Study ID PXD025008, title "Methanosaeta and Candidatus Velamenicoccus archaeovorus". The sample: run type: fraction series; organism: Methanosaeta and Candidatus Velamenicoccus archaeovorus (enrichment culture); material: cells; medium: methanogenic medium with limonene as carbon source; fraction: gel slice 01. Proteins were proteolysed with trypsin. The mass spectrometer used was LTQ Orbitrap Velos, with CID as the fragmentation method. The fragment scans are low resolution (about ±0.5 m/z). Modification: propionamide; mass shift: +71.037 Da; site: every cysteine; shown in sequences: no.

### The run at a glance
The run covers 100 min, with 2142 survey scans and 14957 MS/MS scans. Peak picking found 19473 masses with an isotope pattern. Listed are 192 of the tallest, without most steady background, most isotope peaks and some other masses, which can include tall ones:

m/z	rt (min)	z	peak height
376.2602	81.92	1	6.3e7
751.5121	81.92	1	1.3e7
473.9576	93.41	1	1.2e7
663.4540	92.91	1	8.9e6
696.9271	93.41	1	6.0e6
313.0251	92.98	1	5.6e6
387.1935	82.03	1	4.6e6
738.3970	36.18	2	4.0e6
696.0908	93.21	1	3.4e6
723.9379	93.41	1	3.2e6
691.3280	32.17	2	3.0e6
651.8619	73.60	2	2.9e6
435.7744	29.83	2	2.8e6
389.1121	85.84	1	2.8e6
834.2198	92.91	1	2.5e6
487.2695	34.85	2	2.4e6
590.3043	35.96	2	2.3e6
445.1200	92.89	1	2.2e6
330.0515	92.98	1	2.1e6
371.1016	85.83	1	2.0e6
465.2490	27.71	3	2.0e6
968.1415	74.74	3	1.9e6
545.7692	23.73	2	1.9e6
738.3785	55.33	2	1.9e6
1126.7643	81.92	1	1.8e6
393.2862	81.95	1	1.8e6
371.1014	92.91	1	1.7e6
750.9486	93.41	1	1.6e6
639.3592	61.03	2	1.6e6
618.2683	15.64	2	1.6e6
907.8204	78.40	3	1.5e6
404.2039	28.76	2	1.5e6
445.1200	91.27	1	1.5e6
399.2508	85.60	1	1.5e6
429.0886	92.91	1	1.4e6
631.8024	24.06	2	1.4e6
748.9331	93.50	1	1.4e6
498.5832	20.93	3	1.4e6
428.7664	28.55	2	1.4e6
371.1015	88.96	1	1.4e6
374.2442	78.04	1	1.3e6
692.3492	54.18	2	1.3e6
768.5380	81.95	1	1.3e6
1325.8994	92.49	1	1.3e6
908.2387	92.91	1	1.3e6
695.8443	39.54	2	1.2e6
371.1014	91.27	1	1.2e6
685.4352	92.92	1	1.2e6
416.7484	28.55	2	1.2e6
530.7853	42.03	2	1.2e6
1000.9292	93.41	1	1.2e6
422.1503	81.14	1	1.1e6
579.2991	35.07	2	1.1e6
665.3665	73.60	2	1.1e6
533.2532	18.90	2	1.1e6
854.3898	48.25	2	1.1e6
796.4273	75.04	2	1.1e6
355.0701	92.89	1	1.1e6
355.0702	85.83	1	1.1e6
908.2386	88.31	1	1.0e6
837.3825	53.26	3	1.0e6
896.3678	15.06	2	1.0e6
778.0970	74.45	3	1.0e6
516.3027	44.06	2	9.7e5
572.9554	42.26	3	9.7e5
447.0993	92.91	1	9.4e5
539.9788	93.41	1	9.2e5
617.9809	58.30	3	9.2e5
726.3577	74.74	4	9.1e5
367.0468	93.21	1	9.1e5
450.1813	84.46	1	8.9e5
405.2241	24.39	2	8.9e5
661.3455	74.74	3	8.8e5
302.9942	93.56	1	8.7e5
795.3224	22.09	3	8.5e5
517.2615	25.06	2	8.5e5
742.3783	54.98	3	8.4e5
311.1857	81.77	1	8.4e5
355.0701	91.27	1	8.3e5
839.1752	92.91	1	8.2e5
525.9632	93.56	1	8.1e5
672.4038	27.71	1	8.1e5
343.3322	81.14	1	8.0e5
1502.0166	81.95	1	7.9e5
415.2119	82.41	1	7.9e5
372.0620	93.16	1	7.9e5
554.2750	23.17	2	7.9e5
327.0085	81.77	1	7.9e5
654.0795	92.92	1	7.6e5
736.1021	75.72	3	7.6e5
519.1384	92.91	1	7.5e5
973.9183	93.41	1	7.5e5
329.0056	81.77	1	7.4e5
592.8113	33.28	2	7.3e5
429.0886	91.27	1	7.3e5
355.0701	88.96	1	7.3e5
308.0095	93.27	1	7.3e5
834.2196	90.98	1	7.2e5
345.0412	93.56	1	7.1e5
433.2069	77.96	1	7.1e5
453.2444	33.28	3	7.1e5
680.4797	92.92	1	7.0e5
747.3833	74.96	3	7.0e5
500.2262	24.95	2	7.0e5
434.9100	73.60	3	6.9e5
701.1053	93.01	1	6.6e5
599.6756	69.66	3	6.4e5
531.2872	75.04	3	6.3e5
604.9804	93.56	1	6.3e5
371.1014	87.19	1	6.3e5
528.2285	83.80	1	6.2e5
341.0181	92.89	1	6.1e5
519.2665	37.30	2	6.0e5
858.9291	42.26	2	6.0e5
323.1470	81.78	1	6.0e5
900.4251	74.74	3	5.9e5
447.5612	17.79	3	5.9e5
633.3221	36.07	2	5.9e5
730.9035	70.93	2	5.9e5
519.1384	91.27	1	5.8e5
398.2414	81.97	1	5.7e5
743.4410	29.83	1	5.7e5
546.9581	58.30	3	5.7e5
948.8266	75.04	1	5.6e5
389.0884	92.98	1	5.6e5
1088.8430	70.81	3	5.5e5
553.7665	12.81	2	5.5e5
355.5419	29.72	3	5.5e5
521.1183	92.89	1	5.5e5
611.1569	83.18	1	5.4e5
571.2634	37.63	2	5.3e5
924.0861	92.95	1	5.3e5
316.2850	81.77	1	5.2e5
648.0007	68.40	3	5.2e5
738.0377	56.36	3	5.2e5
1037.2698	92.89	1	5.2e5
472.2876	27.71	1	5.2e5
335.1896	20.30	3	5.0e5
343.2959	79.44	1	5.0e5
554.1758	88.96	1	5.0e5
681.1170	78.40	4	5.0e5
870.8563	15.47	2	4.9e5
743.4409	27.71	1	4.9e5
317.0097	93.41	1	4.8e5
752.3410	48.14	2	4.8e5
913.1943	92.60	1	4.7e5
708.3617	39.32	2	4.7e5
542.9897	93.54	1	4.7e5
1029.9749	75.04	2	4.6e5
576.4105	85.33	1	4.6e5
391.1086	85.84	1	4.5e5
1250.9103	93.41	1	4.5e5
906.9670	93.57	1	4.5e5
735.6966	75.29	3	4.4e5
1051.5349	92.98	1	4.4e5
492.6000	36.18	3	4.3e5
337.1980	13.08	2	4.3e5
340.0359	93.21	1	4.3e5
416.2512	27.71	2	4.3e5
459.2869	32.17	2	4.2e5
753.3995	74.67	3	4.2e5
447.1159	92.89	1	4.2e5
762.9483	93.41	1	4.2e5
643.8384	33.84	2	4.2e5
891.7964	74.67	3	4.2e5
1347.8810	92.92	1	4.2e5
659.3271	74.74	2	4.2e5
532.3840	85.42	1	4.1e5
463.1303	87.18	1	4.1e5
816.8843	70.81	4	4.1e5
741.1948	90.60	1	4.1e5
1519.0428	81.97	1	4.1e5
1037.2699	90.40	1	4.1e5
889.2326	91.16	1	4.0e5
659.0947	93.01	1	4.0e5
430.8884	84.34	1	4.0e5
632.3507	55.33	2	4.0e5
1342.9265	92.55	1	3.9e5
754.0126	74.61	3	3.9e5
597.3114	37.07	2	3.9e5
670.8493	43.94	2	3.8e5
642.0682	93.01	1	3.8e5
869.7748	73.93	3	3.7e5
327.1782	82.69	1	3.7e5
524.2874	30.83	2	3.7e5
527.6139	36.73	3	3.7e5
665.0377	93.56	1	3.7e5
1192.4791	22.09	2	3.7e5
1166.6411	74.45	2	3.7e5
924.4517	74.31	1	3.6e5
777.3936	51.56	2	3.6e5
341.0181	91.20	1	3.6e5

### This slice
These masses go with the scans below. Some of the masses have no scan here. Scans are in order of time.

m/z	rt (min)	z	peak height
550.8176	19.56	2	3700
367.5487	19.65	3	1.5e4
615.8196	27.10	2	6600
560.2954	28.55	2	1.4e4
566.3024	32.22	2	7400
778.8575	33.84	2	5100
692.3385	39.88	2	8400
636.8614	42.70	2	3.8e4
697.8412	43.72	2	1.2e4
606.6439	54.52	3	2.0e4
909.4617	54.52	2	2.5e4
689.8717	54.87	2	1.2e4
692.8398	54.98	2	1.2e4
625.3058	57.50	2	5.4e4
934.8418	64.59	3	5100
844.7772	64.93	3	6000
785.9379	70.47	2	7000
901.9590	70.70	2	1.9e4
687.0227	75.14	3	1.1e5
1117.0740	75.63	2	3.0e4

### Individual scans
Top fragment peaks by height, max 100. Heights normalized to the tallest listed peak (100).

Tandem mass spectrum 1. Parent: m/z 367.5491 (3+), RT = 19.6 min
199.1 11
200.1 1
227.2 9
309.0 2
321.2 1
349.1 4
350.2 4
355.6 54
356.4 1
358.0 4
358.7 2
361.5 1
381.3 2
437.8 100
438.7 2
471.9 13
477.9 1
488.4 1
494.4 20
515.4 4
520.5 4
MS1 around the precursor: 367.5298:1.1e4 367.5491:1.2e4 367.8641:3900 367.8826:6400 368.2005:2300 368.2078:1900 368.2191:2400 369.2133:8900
Possible peptides:
* LLLEQNKDK - fairly high
Identified fragments: 381.3 = y6^2 | 437.8 = y7^2 | 494.4 = y8^2 | 227.2 = b2 | 199.1 = a2

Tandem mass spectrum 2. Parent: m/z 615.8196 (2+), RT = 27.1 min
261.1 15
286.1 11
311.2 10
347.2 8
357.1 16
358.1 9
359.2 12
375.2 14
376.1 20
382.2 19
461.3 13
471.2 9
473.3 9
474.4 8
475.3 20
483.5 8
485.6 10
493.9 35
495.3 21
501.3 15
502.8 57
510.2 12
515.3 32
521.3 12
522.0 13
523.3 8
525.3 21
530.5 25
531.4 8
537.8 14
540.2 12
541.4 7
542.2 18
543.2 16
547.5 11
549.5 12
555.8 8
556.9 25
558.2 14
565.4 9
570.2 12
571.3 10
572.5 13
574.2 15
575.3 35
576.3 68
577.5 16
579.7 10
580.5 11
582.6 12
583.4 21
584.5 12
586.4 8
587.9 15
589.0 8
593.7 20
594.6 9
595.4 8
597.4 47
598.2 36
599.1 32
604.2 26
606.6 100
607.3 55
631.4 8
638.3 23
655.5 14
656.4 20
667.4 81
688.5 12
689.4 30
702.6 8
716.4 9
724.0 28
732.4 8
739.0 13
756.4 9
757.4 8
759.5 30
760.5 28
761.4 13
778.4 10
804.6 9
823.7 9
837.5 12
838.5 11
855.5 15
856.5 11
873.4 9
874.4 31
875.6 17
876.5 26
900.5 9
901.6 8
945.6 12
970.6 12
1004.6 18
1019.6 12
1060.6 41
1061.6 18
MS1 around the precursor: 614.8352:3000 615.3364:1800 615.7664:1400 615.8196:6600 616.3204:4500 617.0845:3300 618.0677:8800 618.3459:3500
Possible peptides:
* AVDANAITVN[+0.9840]NK - fairly high
Identified fragments: 261.1 = y2 | 376.1 = y3 | 475.3 = y4 | 576.3 = y5 | 689.4 = y6 | 760.5 = y7 | 874.4 = y8 | 945.6 = y9 | 1060.6 = y10 | 286.1 = b3 | 357.1 = b4 | 471.2 = b5 | 542.2 = b6 | 756.4 = b8 | 855.5 = b9 | 638.3 = b7-NH3 | 606.6 = precursor-H2O^2 | 761.4 = y7 isotope | 875.6 = y8 isotope | 1061.6 = y10 isotope

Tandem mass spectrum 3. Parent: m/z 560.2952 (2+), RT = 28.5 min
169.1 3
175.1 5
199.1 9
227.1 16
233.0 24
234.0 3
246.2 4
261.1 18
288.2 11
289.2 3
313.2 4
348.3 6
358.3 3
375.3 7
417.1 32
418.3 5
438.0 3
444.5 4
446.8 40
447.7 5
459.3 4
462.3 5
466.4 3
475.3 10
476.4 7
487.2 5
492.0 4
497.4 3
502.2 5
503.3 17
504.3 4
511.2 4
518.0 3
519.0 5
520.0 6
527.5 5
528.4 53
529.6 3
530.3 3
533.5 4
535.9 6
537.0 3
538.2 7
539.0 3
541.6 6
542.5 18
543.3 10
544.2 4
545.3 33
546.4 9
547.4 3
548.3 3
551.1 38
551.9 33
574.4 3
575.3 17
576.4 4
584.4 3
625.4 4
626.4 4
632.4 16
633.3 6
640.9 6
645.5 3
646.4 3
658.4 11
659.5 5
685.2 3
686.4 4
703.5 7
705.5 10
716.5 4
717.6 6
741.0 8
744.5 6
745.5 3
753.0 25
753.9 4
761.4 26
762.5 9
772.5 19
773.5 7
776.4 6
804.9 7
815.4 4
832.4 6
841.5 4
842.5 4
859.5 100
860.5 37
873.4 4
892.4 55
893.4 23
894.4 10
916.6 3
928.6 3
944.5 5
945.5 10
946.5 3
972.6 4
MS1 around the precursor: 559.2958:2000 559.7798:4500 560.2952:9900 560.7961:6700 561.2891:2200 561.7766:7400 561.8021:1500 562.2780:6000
Possible peptides:
* M[+15.9949]ISNIQEIR - high
Identified fragments: 175.1 = y1 | 288.2 = y2 | 417.1 = y3 | 545.3 = y4 | 658.4 = y5 | 772.5 = y6 | 859.5 = y7 | 972.6 = y8 | 261.1 = b2 | 575.3 = b5 | 832.4 = b7 | 945.5 = b8 | 841.5 = y7-H2O | 686.4 = b6-NH3 | 815.4 = b7-NH3 | 233.0 = a2 | 551.1 = precursor-H2O^2 | 418.3 = y3 isotope | 546.4 = y4 isotope | 576.4 = b5 isotope | 659.5 = y5 isotope | 773.5 = y6 isotope | 860.5 = y7 isotope | 946.5 = b8 isotope

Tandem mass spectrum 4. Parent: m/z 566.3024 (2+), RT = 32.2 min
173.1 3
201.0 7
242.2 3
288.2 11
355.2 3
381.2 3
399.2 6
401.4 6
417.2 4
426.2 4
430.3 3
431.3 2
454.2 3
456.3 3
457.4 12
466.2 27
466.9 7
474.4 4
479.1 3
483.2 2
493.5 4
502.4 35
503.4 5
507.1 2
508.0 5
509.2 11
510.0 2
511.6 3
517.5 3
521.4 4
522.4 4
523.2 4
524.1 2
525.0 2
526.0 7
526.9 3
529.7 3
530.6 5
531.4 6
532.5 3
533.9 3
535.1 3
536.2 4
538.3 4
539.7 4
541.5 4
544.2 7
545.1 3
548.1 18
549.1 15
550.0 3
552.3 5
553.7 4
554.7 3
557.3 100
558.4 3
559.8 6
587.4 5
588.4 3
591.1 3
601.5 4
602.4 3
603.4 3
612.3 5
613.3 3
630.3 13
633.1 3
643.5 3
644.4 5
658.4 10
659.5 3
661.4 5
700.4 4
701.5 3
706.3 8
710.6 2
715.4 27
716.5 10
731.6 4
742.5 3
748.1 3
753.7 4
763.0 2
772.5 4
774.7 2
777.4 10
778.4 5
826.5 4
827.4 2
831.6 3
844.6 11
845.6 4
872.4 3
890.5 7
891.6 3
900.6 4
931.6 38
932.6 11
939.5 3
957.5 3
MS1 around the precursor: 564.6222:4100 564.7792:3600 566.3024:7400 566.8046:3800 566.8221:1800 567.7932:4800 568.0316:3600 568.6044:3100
Possible peptides:
* AESEGGVTILR - high
Identified fragments: 401.4 = y3 | 502.4 = y4 | 601.5 = y5 | 658.4 = y6 | 715.4 = y7 | 844.6 = y8 | 931.6 = y9 | 417.2 = b4 | 531.4 = b6 | 630.3 = b7 | 957.5 = b10 | 457.4 = y9-H2O^2 | 399.2 = b4-H2O | 456.3 = b5-H2O | 939.5 = b10-H2O | 288.2 = b3 or y2 | 557.3 = precursor-H2O^2 | 503.4 = y4 isotope | 532.5 = b6 isotope | 659.5 = y6 isotope | 716.5 = y7 isotope | 845.6 = y8 isotope | 932.6 = y9 isotope

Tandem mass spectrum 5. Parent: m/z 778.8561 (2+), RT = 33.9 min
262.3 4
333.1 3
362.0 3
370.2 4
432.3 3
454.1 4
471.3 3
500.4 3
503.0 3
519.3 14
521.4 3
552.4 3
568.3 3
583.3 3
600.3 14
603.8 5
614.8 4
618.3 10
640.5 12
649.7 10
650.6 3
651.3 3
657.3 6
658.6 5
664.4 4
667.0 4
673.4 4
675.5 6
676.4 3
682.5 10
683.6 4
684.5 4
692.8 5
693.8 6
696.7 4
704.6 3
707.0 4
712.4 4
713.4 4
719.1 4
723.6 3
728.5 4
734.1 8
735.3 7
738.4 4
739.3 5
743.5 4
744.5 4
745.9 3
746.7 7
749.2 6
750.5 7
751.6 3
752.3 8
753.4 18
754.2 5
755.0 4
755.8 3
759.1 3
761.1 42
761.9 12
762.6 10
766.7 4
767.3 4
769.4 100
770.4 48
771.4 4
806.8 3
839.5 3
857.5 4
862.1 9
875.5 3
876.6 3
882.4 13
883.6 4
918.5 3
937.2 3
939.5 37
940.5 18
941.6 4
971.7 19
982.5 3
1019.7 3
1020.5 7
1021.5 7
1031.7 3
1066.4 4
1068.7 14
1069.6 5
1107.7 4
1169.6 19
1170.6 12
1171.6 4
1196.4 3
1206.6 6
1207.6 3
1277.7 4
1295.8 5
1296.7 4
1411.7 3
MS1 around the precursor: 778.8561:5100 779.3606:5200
Possible peptides:
* DGSQTEGISYSVADK - high
Identified fragments: 333.1 = y3 | 432.3 = y4 | 519.3 = y5 | 682.5 = y6 | 769.4 = y7 | 882.4 = y8 | 939.5 = y9 | 1068.7 = y10 | 1169.6 = y11 | 649.7 = y12^2 | 618.3 = b6 | 875.5 = b9 | 664.4 = y6-H2O | 752.3 = y7-NH3 | 640.5 = y12-H2O^2 | 370.2 = b4-H2O | 600.3 = b6-H2O | 657.3 = b7-H2O | 857.5 = b9-H2O | 1020.5 = b10-H2O | 1206.6 = b12-H2O | 683.6 = y6 isotope | 940.5 = y9 isotope | 1069.6 = y10 isotope | 1170.6 = y11 isotope

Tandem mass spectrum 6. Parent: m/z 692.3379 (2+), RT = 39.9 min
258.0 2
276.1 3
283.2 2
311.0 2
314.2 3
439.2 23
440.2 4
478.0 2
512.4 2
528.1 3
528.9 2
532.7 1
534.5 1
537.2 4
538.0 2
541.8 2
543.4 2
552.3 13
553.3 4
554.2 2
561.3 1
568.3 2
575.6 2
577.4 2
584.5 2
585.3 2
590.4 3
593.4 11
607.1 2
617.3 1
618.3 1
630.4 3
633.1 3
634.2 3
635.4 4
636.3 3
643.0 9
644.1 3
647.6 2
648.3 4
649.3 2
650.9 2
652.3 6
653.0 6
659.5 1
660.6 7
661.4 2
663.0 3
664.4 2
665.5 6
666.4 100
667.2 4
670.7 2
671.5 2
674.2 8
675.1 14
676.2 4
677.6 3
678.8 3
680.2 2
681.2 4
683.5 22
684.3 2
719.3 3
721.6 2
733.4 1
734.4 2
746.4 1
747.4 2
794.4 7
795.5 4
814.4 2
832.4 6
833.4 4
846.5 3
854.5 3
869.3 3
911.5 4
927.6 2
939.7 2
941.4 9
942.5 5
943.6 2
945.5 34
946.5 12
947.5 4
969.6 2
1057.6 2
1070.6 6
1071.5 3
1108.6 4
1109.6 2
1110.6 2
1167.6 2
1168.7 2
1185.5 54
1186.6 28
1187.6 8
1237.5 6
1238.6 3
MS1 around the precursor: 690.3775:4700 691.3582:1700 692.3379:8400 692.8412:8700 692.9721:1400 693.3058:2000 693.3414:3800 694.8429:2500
Possible peptides:
* VVDEM[+15.9949]EILYEK - high
Identified fragments: 276.1 = y2 | 439.2 = y3 | 552.3 = y4 | 665.5 = y5 | 794.4 = y6 | 941.4 = y7 | 1070.6 = y8 | 1185.5 = y9 | 593.4 = y9^2 | 643.0 = y10^2 | 314.2 = b3 | 590.4 = b5 | 719.3 = b6 | 832.4 = b7 | 945.5 = b8 | 1108.6 = b9 | 1237.5 = b10 | 814.4 = b7-H2O | 683.5 = precursor-H2O^2 | 440.2 = y3 isotope | 553.3 = y4 isotope | 795.5 = y6 isotope | 833.4 = b7 isotope | 942.5 = y7 isotope | 946.5 = b8 isotope | 1071.5 = y8 isotope | 1109.6 = b9 isotope | 1186.6 = y9 isotope | 1238.6 = b10 isotope

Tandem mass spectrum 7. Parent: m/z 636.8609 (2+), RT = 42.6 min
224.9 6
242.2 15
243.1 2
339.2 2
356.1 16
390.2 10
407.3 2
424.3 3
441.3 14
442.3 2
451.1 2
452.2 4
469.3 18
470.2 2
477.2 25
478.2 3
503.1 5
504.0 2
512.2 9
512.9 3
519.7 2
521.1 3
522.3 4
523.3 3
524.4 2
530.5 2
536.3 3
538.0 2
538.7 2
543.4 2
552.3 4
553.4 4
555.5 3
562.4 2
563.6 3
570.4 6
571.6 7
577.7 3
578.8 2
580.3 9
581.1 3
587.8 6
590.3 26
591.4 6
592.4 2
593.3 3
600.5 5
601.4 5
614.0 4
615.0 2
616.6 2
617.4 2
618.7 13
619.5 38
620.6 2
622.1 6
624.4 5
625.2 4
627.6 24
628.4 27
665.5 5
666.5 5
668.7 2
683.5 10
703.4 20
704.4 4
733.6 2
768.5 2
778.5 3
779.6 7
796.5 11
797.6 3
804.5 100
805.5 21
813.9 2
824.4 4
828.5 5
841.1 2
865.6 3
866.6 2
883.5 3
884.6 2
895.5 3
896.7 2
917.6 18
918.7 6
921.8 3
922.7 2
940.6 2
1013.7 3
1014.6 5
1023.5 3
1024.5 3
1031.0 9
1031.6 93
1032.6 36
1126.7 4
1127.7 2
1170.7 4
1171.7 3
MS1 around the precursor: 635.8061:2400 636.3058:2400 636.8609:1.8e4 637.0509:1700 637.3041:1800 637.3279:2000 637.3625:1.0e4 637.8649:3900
Possible peptides:
* LQNITLLSGGEK - high
Identified fragments: 390.2 = y4 | 477.2 = y5 | 590.3 = y6 | 703.4 = y7 | 804.5 = y8 | 917.6 = y9 | 1031.6 = y10 | 580.3 = y11^2 | 242.2 = b2 | 356.1 = b3 | 469.3 = b4 | 570.4 = b5 | 683.5 = b6 | 796.5 = b7 | 883.5 = b8 | 940.6 = b9 | 1126.7 = b11 | 1014.6 = y10-NH3 | 339.2 = b3-NH3 | 452.2 = b4-NH3 | 552.3 = b5-H2O | 553.4 = b5-NH3 | 665.5 = b6-H2O | 778.5 = b7-H2O | 865.6 = b8-H2O | 441.3 = a4 | 768.5 = a7 | 470.2 = b4 isotope | 478.2 = y5 isotope | 591.4 = y6 isotope | 704.4 = y7 isotope | 797.6 = b7 isotope | 805.5 = y8 isotope | 884.6 = b8 isotope | 918.7 = y9 isotope | 1032.6 = y10 isotope | 1127.7 = b11 isotope

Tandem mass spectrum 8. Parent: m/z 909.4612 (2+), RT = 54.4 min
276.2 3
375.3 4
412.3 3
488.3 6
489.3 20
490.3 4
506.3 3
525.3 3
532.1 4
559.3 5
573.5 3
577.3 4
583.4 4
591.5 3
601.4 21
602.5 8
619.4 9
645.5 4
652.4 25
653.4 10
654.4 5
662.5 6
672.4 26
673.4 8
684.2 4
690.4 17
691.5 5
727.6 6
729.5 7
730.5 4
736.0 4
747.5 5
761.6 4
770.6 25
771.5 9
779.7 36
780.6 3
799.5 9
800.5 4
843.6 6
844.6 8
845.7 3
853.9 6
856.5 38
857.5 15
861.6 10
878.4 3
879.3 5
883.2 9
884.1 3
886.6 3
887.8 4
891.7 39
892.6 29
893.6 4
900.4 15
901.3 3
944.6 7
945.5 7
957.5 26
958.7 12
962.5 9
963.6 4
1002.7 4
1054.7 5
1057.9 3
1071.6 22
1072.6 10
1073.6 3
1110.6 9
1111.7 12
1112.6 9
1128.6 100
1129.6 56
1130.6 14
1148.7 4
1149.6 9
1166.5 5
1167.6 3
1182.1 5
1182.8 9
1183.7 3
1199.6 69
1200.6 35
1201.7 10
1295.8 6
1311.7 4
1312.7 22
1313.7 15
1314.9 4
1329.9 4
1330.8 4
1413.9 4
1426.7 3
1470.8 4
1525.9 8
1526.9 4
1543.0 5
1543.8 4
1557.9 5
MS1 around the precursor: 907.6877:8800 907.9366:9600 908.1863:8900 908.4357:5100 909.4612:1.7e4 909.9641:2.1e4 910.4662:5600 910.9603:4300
Possible peptides:
* IFSGTLAGNTGFYNVTR - high
Identified fragments: 276.2 = y2 | 375.3 = y3 | 489.3 = y4 | 652.4 = y5 | 799.5 = y6 | 856.5 = y7 | 957.5 = y8 | 1071.6 = y9 | 1128.6 = y10 | 1199.6 = y11 | 1312.7 = y12 | 1413.9 = y13 | 1470.8 = y14 | 736.0 = y14^2 | 1557.9 = y15 | 779.7 = y15^2 | 506.3 = b5 | 619.4 = b6 | 690.4 = b7 | 747.5 = b8 | 861.6 = b9 | 962.5 = b10 | 1110.6 = y10-H2O | 1111.7 = y10-NH3 | 1295.8 = y12-NH3 | 770.6 = y15-H2O^2 | 488.3 = b5-H2O | 601.4 = b6-H2O | 672.4 = b7-H2O | 729.5 = b8-H2O | 944.6 = b10-H2O | 945.5 = b10-NH3 | 1148.7 = b12-H2O | 1149.6 = b12-NH3 | 1311.7 = b13-H2O | 1426.7 = b14-NH3 | 1525.9 = b15-NH3 | 662.5 = a7 | 900.4 = precursor-H2O^2 | 490.3 = y4 isotope | 602.5 = b6-H2O isotope | 653.4 = y5 isotope | 691.5 = b7 isotope | 730.5 = b8-H2O isotope | 800.5 = y6 isotope | 857.5 = y7 isotope | 958.7 = y8 isotope | 963.6 = b10 isotope | 1072.6 = y9 isotope | 1112.6 = y10-NH3 isotope | 1129.6 = y10 isotope | 1200.6 = y11 isotope | 1313.7 = y12 isotope | 1526.9 = b15-NH3 isotope

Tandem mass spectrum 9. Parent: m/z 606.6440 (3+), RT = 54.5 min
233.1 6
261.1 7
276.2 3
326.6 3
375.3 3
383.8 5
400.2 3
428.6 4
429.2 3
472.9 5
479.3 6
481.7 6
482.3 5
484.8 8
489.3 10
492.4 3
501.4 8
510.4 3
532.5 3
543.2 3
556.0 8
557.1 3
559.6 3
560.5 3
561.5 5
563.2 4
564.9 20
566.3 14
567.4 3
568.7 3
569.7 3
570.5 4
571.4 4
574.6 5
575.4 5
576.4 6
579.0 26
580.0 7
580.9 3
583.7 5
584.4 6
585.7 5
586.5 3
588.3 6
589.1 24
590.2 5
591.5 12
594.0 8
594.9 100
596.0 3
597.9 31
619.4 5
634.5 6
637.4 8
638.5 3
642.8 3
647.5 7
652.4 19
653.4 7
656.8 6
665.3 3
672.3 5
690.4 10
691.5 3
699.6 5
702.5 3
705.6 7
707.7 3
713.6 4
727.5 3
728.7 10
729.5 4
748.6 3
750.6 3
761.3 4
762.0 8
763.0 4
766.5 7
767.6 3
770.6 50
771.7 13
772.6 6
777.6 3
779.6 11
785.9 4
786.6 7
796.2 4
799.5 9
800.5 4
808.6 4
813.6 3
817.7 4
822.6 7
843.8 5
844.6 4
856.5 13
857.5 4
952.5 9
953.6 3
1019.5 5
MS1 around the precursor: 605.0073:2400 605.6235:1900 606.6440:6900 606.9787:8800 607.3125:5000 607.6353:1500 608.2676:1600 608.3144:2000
The same neutral mass as scan 8, at another charge and at about the same time. Shared peaks include scan 8's b7, y2, y3, y4, y5, y6, y7 and y15^2.
Possible peptides:
* IFSGTLAGNTGFYNVTR - high
Identified fragments: 276.2 = y2 | 375.3 = y3 | 489.3 = y4 | 652.4 = y5 | 799.5 = y6 | 856.5 = y7 | 564.9 = y10^2 | 779.6 = y15^2 | 261.1 = b2 | 619.4 = b6 | 690.4 = b7 | 1019.5 = b11 | 591.5 = y11-H2O^2 | 770.6 = y15-H2O^2 | 501.4 = b11-H2O^2 | 653.4 = y5 isotope | 691.5 = b7 isotope | 800.5 = y6 isotope | 857.5 = y7 isotope

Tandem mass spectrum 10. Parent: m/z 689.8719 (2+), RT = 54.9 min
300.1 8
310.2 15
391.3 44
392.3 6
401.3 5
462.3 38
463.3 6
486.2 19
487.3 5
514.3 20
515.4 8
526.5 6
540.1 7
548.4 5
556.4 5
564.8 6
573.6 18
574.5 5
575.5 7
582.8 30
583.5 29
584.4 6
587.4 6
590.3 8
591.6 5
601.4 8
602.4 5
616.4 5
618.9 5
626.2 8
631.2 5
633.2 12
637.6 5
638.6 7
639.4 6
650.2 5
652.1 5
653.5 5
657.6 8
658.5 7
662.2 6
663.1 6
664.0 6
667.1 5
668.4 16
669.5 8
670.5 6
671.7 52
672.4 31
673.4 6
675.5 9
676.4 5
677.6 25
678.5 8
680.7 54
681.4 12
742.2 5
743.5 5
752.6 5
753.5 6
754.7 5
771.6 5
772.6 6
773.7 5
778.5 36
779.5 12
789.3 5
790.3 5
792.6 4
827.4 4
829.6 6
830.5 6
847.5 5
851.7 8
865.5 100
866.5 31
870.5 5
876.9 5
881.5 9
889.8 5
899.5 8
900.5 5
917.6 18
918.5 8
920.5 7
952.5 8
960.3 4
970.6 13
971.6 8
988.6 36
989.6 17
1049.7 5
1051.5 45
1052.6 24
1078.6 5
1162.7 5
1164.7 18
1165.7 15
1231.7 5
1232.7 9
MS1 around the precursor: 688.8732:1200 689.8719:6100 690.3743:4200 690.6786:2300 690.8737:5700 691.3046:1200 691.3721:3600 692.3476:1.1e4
Possible peptides:
* ITLWSSTQAPFK - high
Identified fragments: 391.3 = y3 | 462.3 = y4 | 590.3 = y5 | 778.5 = y7 | 865.5 = y8 | 1051.5 = y9 | 1164.7 = y10 | 582.8 = y10^2 | 514.3 = b4 | 601.4 = b5 | 917.6 = b8 | 988.6 = b9 | 1232.7 = b11 | 847.5 = y8-H2O | 310.2 = b3-H2O | 583.5 = b5-H2O | 899.5 = b8-H2O | 970.6 = b9-H2O | 300.1 = a3 | 680.7 = precursor-H2O^2 | 392.3 = y3 isotope | 463.3 = y4 isotope | 515.4 = b4 isotope | 584.4 = b5-H2O isotope | 779.5 = y7 isotope | 866.5 = y8 isotope | 918.5 = b8 isotope | 989.6 = b9 isotope | 1052.6 = y9 isotope | 1165.7 = y10 isotope

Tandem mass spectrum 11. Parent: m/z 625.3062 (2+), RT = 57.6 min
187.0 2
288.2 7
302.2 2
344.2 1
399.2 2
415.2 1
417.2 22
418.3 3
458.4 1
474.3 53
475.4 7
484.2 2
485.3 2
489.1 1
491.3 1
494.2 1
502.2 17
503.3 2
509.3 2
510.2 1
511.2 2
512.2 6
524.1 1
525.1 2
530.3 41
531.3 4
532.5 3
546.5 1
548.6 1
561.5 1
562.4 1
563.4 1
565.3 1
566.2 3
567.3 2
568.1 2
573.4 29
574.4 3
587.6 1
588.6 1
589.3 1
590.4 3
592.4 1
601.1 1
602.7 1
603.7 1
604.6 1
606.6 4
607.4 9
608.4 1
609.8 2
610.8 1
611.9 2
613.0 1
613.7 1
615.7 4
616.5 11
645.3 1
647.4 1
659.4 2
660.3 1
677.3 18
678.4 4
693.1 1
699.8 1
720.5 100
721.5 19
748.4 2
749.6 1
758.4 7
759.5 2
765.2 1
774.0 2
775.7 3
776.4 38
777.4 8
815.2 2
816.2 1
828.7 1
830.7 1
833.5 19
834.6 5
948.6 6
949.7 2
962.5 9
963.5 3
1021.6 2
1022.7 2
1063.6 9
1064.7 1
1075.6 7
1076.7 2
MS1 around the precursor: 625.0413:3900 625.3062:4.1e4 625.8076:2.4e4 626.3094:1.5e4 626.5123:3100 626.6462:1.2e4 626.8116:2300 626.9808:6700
Possible peptides:
* DADDIFVGEIR - high
Identified fragments: 288.2 = y2 | 474.3 = y4 | 573.4 = y5 | 720.5 = y6 | 948.6 = y8 | 1063.6 = y9 | 302.2 = b3 | 417.2 = b4 | 530.3 = b5 | 677.3 = b6 | 776.4 = b7 | 962.5 = b9 | 1075.6 = b10 | 512.2 = b5-H2O | 659.4 = b6-H2O | 758.4 = b7-H2O | 502.2 = a5 | 833.5 = b8 or y7 | 616.5 = precursor-H2O^2 | 418.3 = b4 isotope | 475.4 = y4 isotope | 531.3 = b5 isotope | 574.4 = y5 isotope | 660.3 = b6-H2O isotope | 678.4 = b6 isotope | 721.5 = y6 isotope | 759.5 = b7-H2O isotope | 777.4 = b7 isotope | 949.7 = y8 isotope | 963.5 = b9 isotope | 1064.7 = y9 isotope | 1076.7 = b10 isotope

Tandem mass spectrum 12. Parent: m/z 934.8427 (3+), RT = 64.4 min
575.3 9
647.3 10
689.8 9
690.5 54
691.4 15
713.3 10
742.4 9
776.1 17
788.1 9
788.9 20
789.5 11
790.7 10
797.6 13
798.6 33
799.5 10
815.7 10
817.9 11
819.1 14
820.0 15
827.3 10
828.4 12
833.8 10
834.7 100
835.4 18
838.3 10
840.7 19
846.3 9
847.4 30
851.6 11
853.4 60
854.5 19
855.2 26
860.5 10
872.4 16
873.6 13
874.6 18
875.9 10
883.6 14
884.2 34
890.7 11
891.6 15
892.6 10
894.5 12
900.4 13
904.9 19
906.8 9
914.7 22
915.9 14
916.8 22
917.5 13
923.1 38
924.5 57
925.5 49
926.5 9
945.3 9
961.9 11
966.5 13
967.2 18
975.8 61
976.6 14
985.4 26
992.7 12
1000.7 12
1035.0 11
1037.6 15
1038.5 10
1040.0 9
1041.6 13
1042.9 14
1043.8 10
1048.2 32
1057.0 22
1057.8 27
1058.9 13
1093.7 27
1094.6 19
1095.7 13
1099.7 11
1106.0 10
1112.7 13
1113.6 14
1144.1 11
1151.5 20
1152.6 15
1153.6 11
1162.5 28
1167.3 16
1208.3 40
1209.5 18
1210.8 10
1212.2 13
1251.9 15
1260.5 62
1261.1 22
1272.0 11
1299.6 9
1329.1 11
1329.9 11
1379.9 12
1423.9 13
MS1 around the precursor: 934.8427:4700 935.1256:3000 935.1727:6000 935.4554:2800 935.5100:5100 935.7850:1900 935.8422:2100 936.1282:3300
Possible peptides:
* IGLPVVVRPAYTLGGTGGGIAYN[+0.9840]GEELK - fairly high
Identified fragments: 575.3 = y5 | 690.5 = y6 | 853.4 = y7 | 924.5 = y8 | 1037.6 = y9 | 1151.5 = y11 | 1112.7 = y22^2 | 1162.5 = y23^2 | 1260.5 = y25^2 | 834.7 = b8 | 1379.9 = b13 | 855.2 = b18^2 | 883.6 = b19^2 | 975.8 = b21^2 | 1048.2 = b22-H2O^2 | 691.4 = y6 isotope | 854.5 = y7 isotope | 1038.5 = y9 isotope | 1152.6 = y11 isotope

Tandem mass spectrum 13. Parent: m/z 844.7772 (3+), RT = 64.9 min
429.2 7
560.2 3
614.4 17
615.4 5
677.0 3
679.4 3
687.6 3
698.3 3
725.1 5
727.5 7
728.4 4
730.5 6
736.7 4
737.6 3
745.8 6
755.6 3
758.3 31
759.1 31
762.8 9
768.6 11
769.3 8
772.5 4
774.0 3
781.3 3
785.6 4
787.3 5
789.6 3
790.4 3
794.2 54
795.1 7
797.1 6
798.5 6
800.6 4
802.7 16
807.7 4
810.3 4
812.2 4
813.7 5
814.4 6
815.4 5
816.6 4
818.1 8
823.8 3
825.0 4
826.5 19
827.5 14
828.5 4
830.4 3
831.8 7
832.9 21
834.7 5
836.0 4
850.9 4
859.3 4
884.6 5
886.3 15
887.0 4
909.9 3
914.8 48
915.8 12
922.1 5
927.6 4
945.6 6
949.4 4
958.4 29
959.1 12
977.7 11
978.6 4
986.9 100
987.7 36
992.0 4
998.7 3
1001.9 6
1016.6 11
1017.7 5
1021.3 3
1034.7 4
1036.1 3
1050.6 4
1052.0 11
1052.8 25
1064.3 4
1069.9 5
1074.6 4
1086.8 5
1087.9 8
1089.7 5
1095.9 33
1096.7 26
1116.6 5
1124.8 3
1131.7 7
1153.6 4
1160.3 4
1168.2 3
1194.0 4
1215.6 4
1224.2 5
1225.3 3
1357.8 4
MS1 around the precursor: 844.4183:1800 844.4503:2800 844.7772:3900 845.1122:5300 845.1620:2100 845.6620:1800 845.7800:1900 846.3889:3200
Possible peptides:
* LDISMGSGALAGTPIASSIYTHQIK isolated at M+1 - fairly high
* LDISMGSGALAGTPIASSIYTHQ[+0.9840]IK - very low
Identified fragments (first sequence): 789.6 = y6 | 1357.8 = y12 | 758.3 = y14^2 | 794.2 = y15^2 | 886.3 = y17^2 | 914.8 = y18^2 | 958.4 = y19^2 | 986.9 = y20^2 | 1052.0 = y21^2 | 1095.9 = y22^2 | 768.6 = y23^3 | 429.2 = b4 | 945.6 = b10 | 1016.6 = b11 | 977.7 = y20-H2O^2 | 1017.7 = b11 isotope

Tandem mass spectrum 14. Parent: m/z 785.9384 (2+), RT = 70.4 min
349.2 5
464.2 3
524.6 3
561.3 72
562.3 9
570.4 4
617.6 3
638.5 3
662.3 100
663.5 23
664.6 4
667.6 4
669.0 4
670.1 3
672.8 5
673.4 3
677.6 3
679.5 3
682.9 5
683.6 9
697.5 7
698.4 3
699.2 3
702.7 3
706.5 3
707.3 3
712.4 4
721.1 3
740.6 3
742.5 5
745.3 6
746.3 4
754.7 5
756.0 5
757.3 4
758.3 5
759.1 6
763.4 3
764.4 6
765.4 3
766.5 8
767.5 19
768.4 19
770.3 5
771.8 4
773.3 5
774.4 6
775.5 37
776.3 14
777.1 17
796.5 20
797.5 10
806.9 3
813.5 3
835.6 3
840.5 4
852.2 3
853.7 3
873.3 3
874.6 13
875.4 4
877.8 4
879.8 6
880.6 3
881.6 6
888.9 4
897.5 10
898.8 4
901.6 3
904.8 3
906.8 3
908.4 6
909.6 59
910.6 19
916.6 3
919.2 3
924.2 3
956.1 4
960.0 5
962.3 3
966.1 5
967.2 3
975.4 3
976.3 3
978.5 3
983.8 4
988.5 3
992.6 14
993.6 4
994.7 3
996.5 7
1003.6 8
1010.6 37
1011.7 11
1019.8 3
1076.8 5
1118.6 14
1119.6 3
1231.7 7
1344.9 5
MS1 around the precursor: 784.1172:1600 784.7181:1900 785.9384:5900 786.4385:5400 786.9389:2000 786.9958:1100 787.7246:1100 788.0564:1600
Possible peptides:
* LILIDEVLTPDSSR - high
Identified fragments: 349.2 = y3 | 464.2 = y4 | 561.3 = y5 | 662.3 = y6 | 775.5 = y7 | 874.6 = y8 | 1003.6 = y9 | 1118.6 = y10 | 1231.7 = y11 | 1344.9 = y12 | 697.5 = b6 | 796.5 = b7 | 909.6 = b8 | 1010.6 = b9 | 679.5 = b6-H2O | 992.6 = b9-H2O | 777.1 = precursor-H2O^2 | 562.3 = y5 isotope | 663.5 = y6 isotope | 698.4 = b6 isotope | 776.3 = y7 isotope | 797.5 = b7 isotope | 875.4 = y8 isotope | 910.6 = b8 isotope | 993.6 = b9-H2O isotope | 1011.7 = b9 isotope | 1119.6 = y10 isotope

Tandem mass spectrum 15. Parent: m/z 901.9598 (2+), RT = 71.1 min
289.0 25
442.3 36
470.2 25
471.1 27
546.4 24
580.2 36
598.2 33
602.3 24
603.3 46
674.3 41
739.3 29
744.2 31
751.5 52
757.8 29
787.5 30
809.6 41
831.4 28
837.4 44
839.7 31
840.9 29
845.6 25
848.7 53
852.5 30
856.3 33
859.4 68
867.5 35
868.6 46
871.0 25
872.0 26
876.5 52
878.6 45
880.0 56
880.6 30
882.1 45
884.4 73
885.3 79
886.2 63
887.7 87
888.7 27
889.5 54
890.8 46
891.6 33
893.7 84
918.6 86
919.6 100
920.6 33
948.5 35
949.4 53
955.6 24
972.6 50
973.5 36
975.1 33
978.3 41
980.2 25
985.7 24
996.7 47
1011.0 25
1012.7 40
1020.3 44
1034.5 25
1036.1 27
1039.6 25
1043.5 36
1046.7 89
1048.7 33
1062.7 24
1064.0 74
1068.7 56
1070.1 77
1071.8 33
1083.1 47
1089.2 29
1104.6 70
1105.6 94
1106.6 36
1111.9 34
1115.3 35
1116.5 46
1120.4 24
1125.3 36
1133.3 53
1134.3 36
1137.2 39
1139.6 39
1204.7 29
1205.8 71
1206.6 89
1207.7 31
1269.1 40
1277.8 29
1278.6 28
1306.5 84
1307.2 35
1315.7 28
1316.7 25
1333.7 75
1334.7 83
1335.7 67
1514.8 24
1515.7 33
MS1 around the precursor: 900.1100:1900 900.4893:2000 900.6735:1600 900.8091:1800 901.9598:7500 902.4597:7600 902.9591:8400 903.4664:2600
Possible peptides: no peptide assigned

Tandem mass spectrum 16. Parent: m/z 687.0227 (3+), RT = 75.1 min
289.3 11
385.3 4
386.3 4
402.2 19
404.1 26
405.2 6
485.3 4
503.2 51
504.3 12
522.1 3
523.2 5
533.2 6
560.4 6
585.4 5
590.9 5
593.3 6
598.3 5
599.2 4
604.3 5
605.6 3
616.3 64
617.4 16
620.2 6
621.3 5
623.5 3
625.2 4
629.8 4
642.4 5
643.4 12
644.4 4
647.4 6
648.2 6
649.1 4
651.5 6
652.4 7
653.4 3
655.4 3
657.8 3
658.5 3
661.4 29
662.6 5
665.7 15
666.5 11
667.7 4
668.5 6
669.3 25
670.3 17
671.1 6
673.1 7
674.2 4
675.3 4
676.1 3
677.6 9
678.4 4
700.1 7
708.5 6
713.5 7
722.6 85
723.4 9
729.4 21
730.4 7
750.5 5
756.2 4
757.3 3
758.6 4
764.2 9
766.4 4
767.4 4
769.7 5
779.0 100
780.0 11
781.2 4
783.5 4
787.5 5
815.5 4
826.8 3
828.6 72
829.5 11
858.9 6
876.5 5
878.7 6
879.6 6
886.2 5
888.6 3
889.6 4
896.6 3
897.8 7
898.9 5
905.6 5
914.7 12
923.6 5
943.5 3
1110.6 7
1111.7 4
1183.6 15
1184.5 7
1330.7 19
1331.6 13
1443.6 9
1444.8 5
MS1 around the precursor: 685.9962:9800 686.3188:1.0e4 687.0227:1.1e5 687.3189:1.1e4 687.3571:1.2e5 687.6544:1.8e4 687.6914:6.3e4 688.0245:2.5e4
Possible peptides:
* IVSM[+15.9949]LTPFYDFIIVDGGR - high
Identified fragments: 289.3 = y3 | 404.1 = y4 | 503.2 = y5 | 616.3 = y6 | 729.4 = y7 | 876.5 = y8 | 750.5 = y13^2 | 560.4 = b5 | 661.4 = b6 | 1183.6 = b10 | 1330.7 = b11 | 665.7 = b11^2 | 1443.6 = b12 | 722.6 = b12^2 | 779.0 = b13^2 | 828.6 = b14^2 | 914.7 = b16^2 | 598.3 = y6-H2O | 643.4 = b6-H2O | 405.2 = y4 isotope | 504.3 = y5 isotope | 617.4 = y6 isotope | 644.4 = b6-H2O isotope | 662.6 = b6 isotope | 1184.5 = b10 isotope | 1331.6 = b11 isotope | 1444.8 = b12 isotope

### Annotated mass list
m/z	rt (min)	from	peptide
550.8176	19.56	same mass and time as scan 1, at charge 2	LLLEQNKDK
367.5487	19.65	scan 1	LLLEQNKDK
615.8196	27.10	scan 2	AVDANAITVN[+0.9840]NK
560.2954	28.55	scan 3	M[+15.9949]ISNIQEIR
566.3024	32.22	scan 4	AESEGGVTILR
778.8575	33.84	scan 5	DGSQTEGISYSVADK
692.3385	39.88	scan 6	VVDEM[+15.9949]EILYEK
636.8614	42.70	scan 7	LQNITLLSGGEK
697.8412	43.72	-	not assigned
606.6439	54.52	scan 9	IFSGTLAGNTGFYNVTR
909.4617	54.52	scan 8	IFSGTLAGNTGFYNVTR
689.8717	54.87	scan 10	ITLWSSTQAPFK
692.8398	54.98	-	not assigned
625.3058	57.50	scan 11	DADDIFVGEIR
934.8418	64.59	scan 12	IGLPVVVRPAYTLGGTGGGIAYN[+0.9840]GEELK
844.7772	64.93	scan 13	LDISMGSGALAGTPIASSIYTHQIK isolated at M+1
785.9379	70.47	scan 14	LILIDEVLTPDSSR
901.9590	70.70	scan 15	not assigned
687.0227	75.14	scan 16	IVSM[+15.9949]LTPFYDFIIVDGGR
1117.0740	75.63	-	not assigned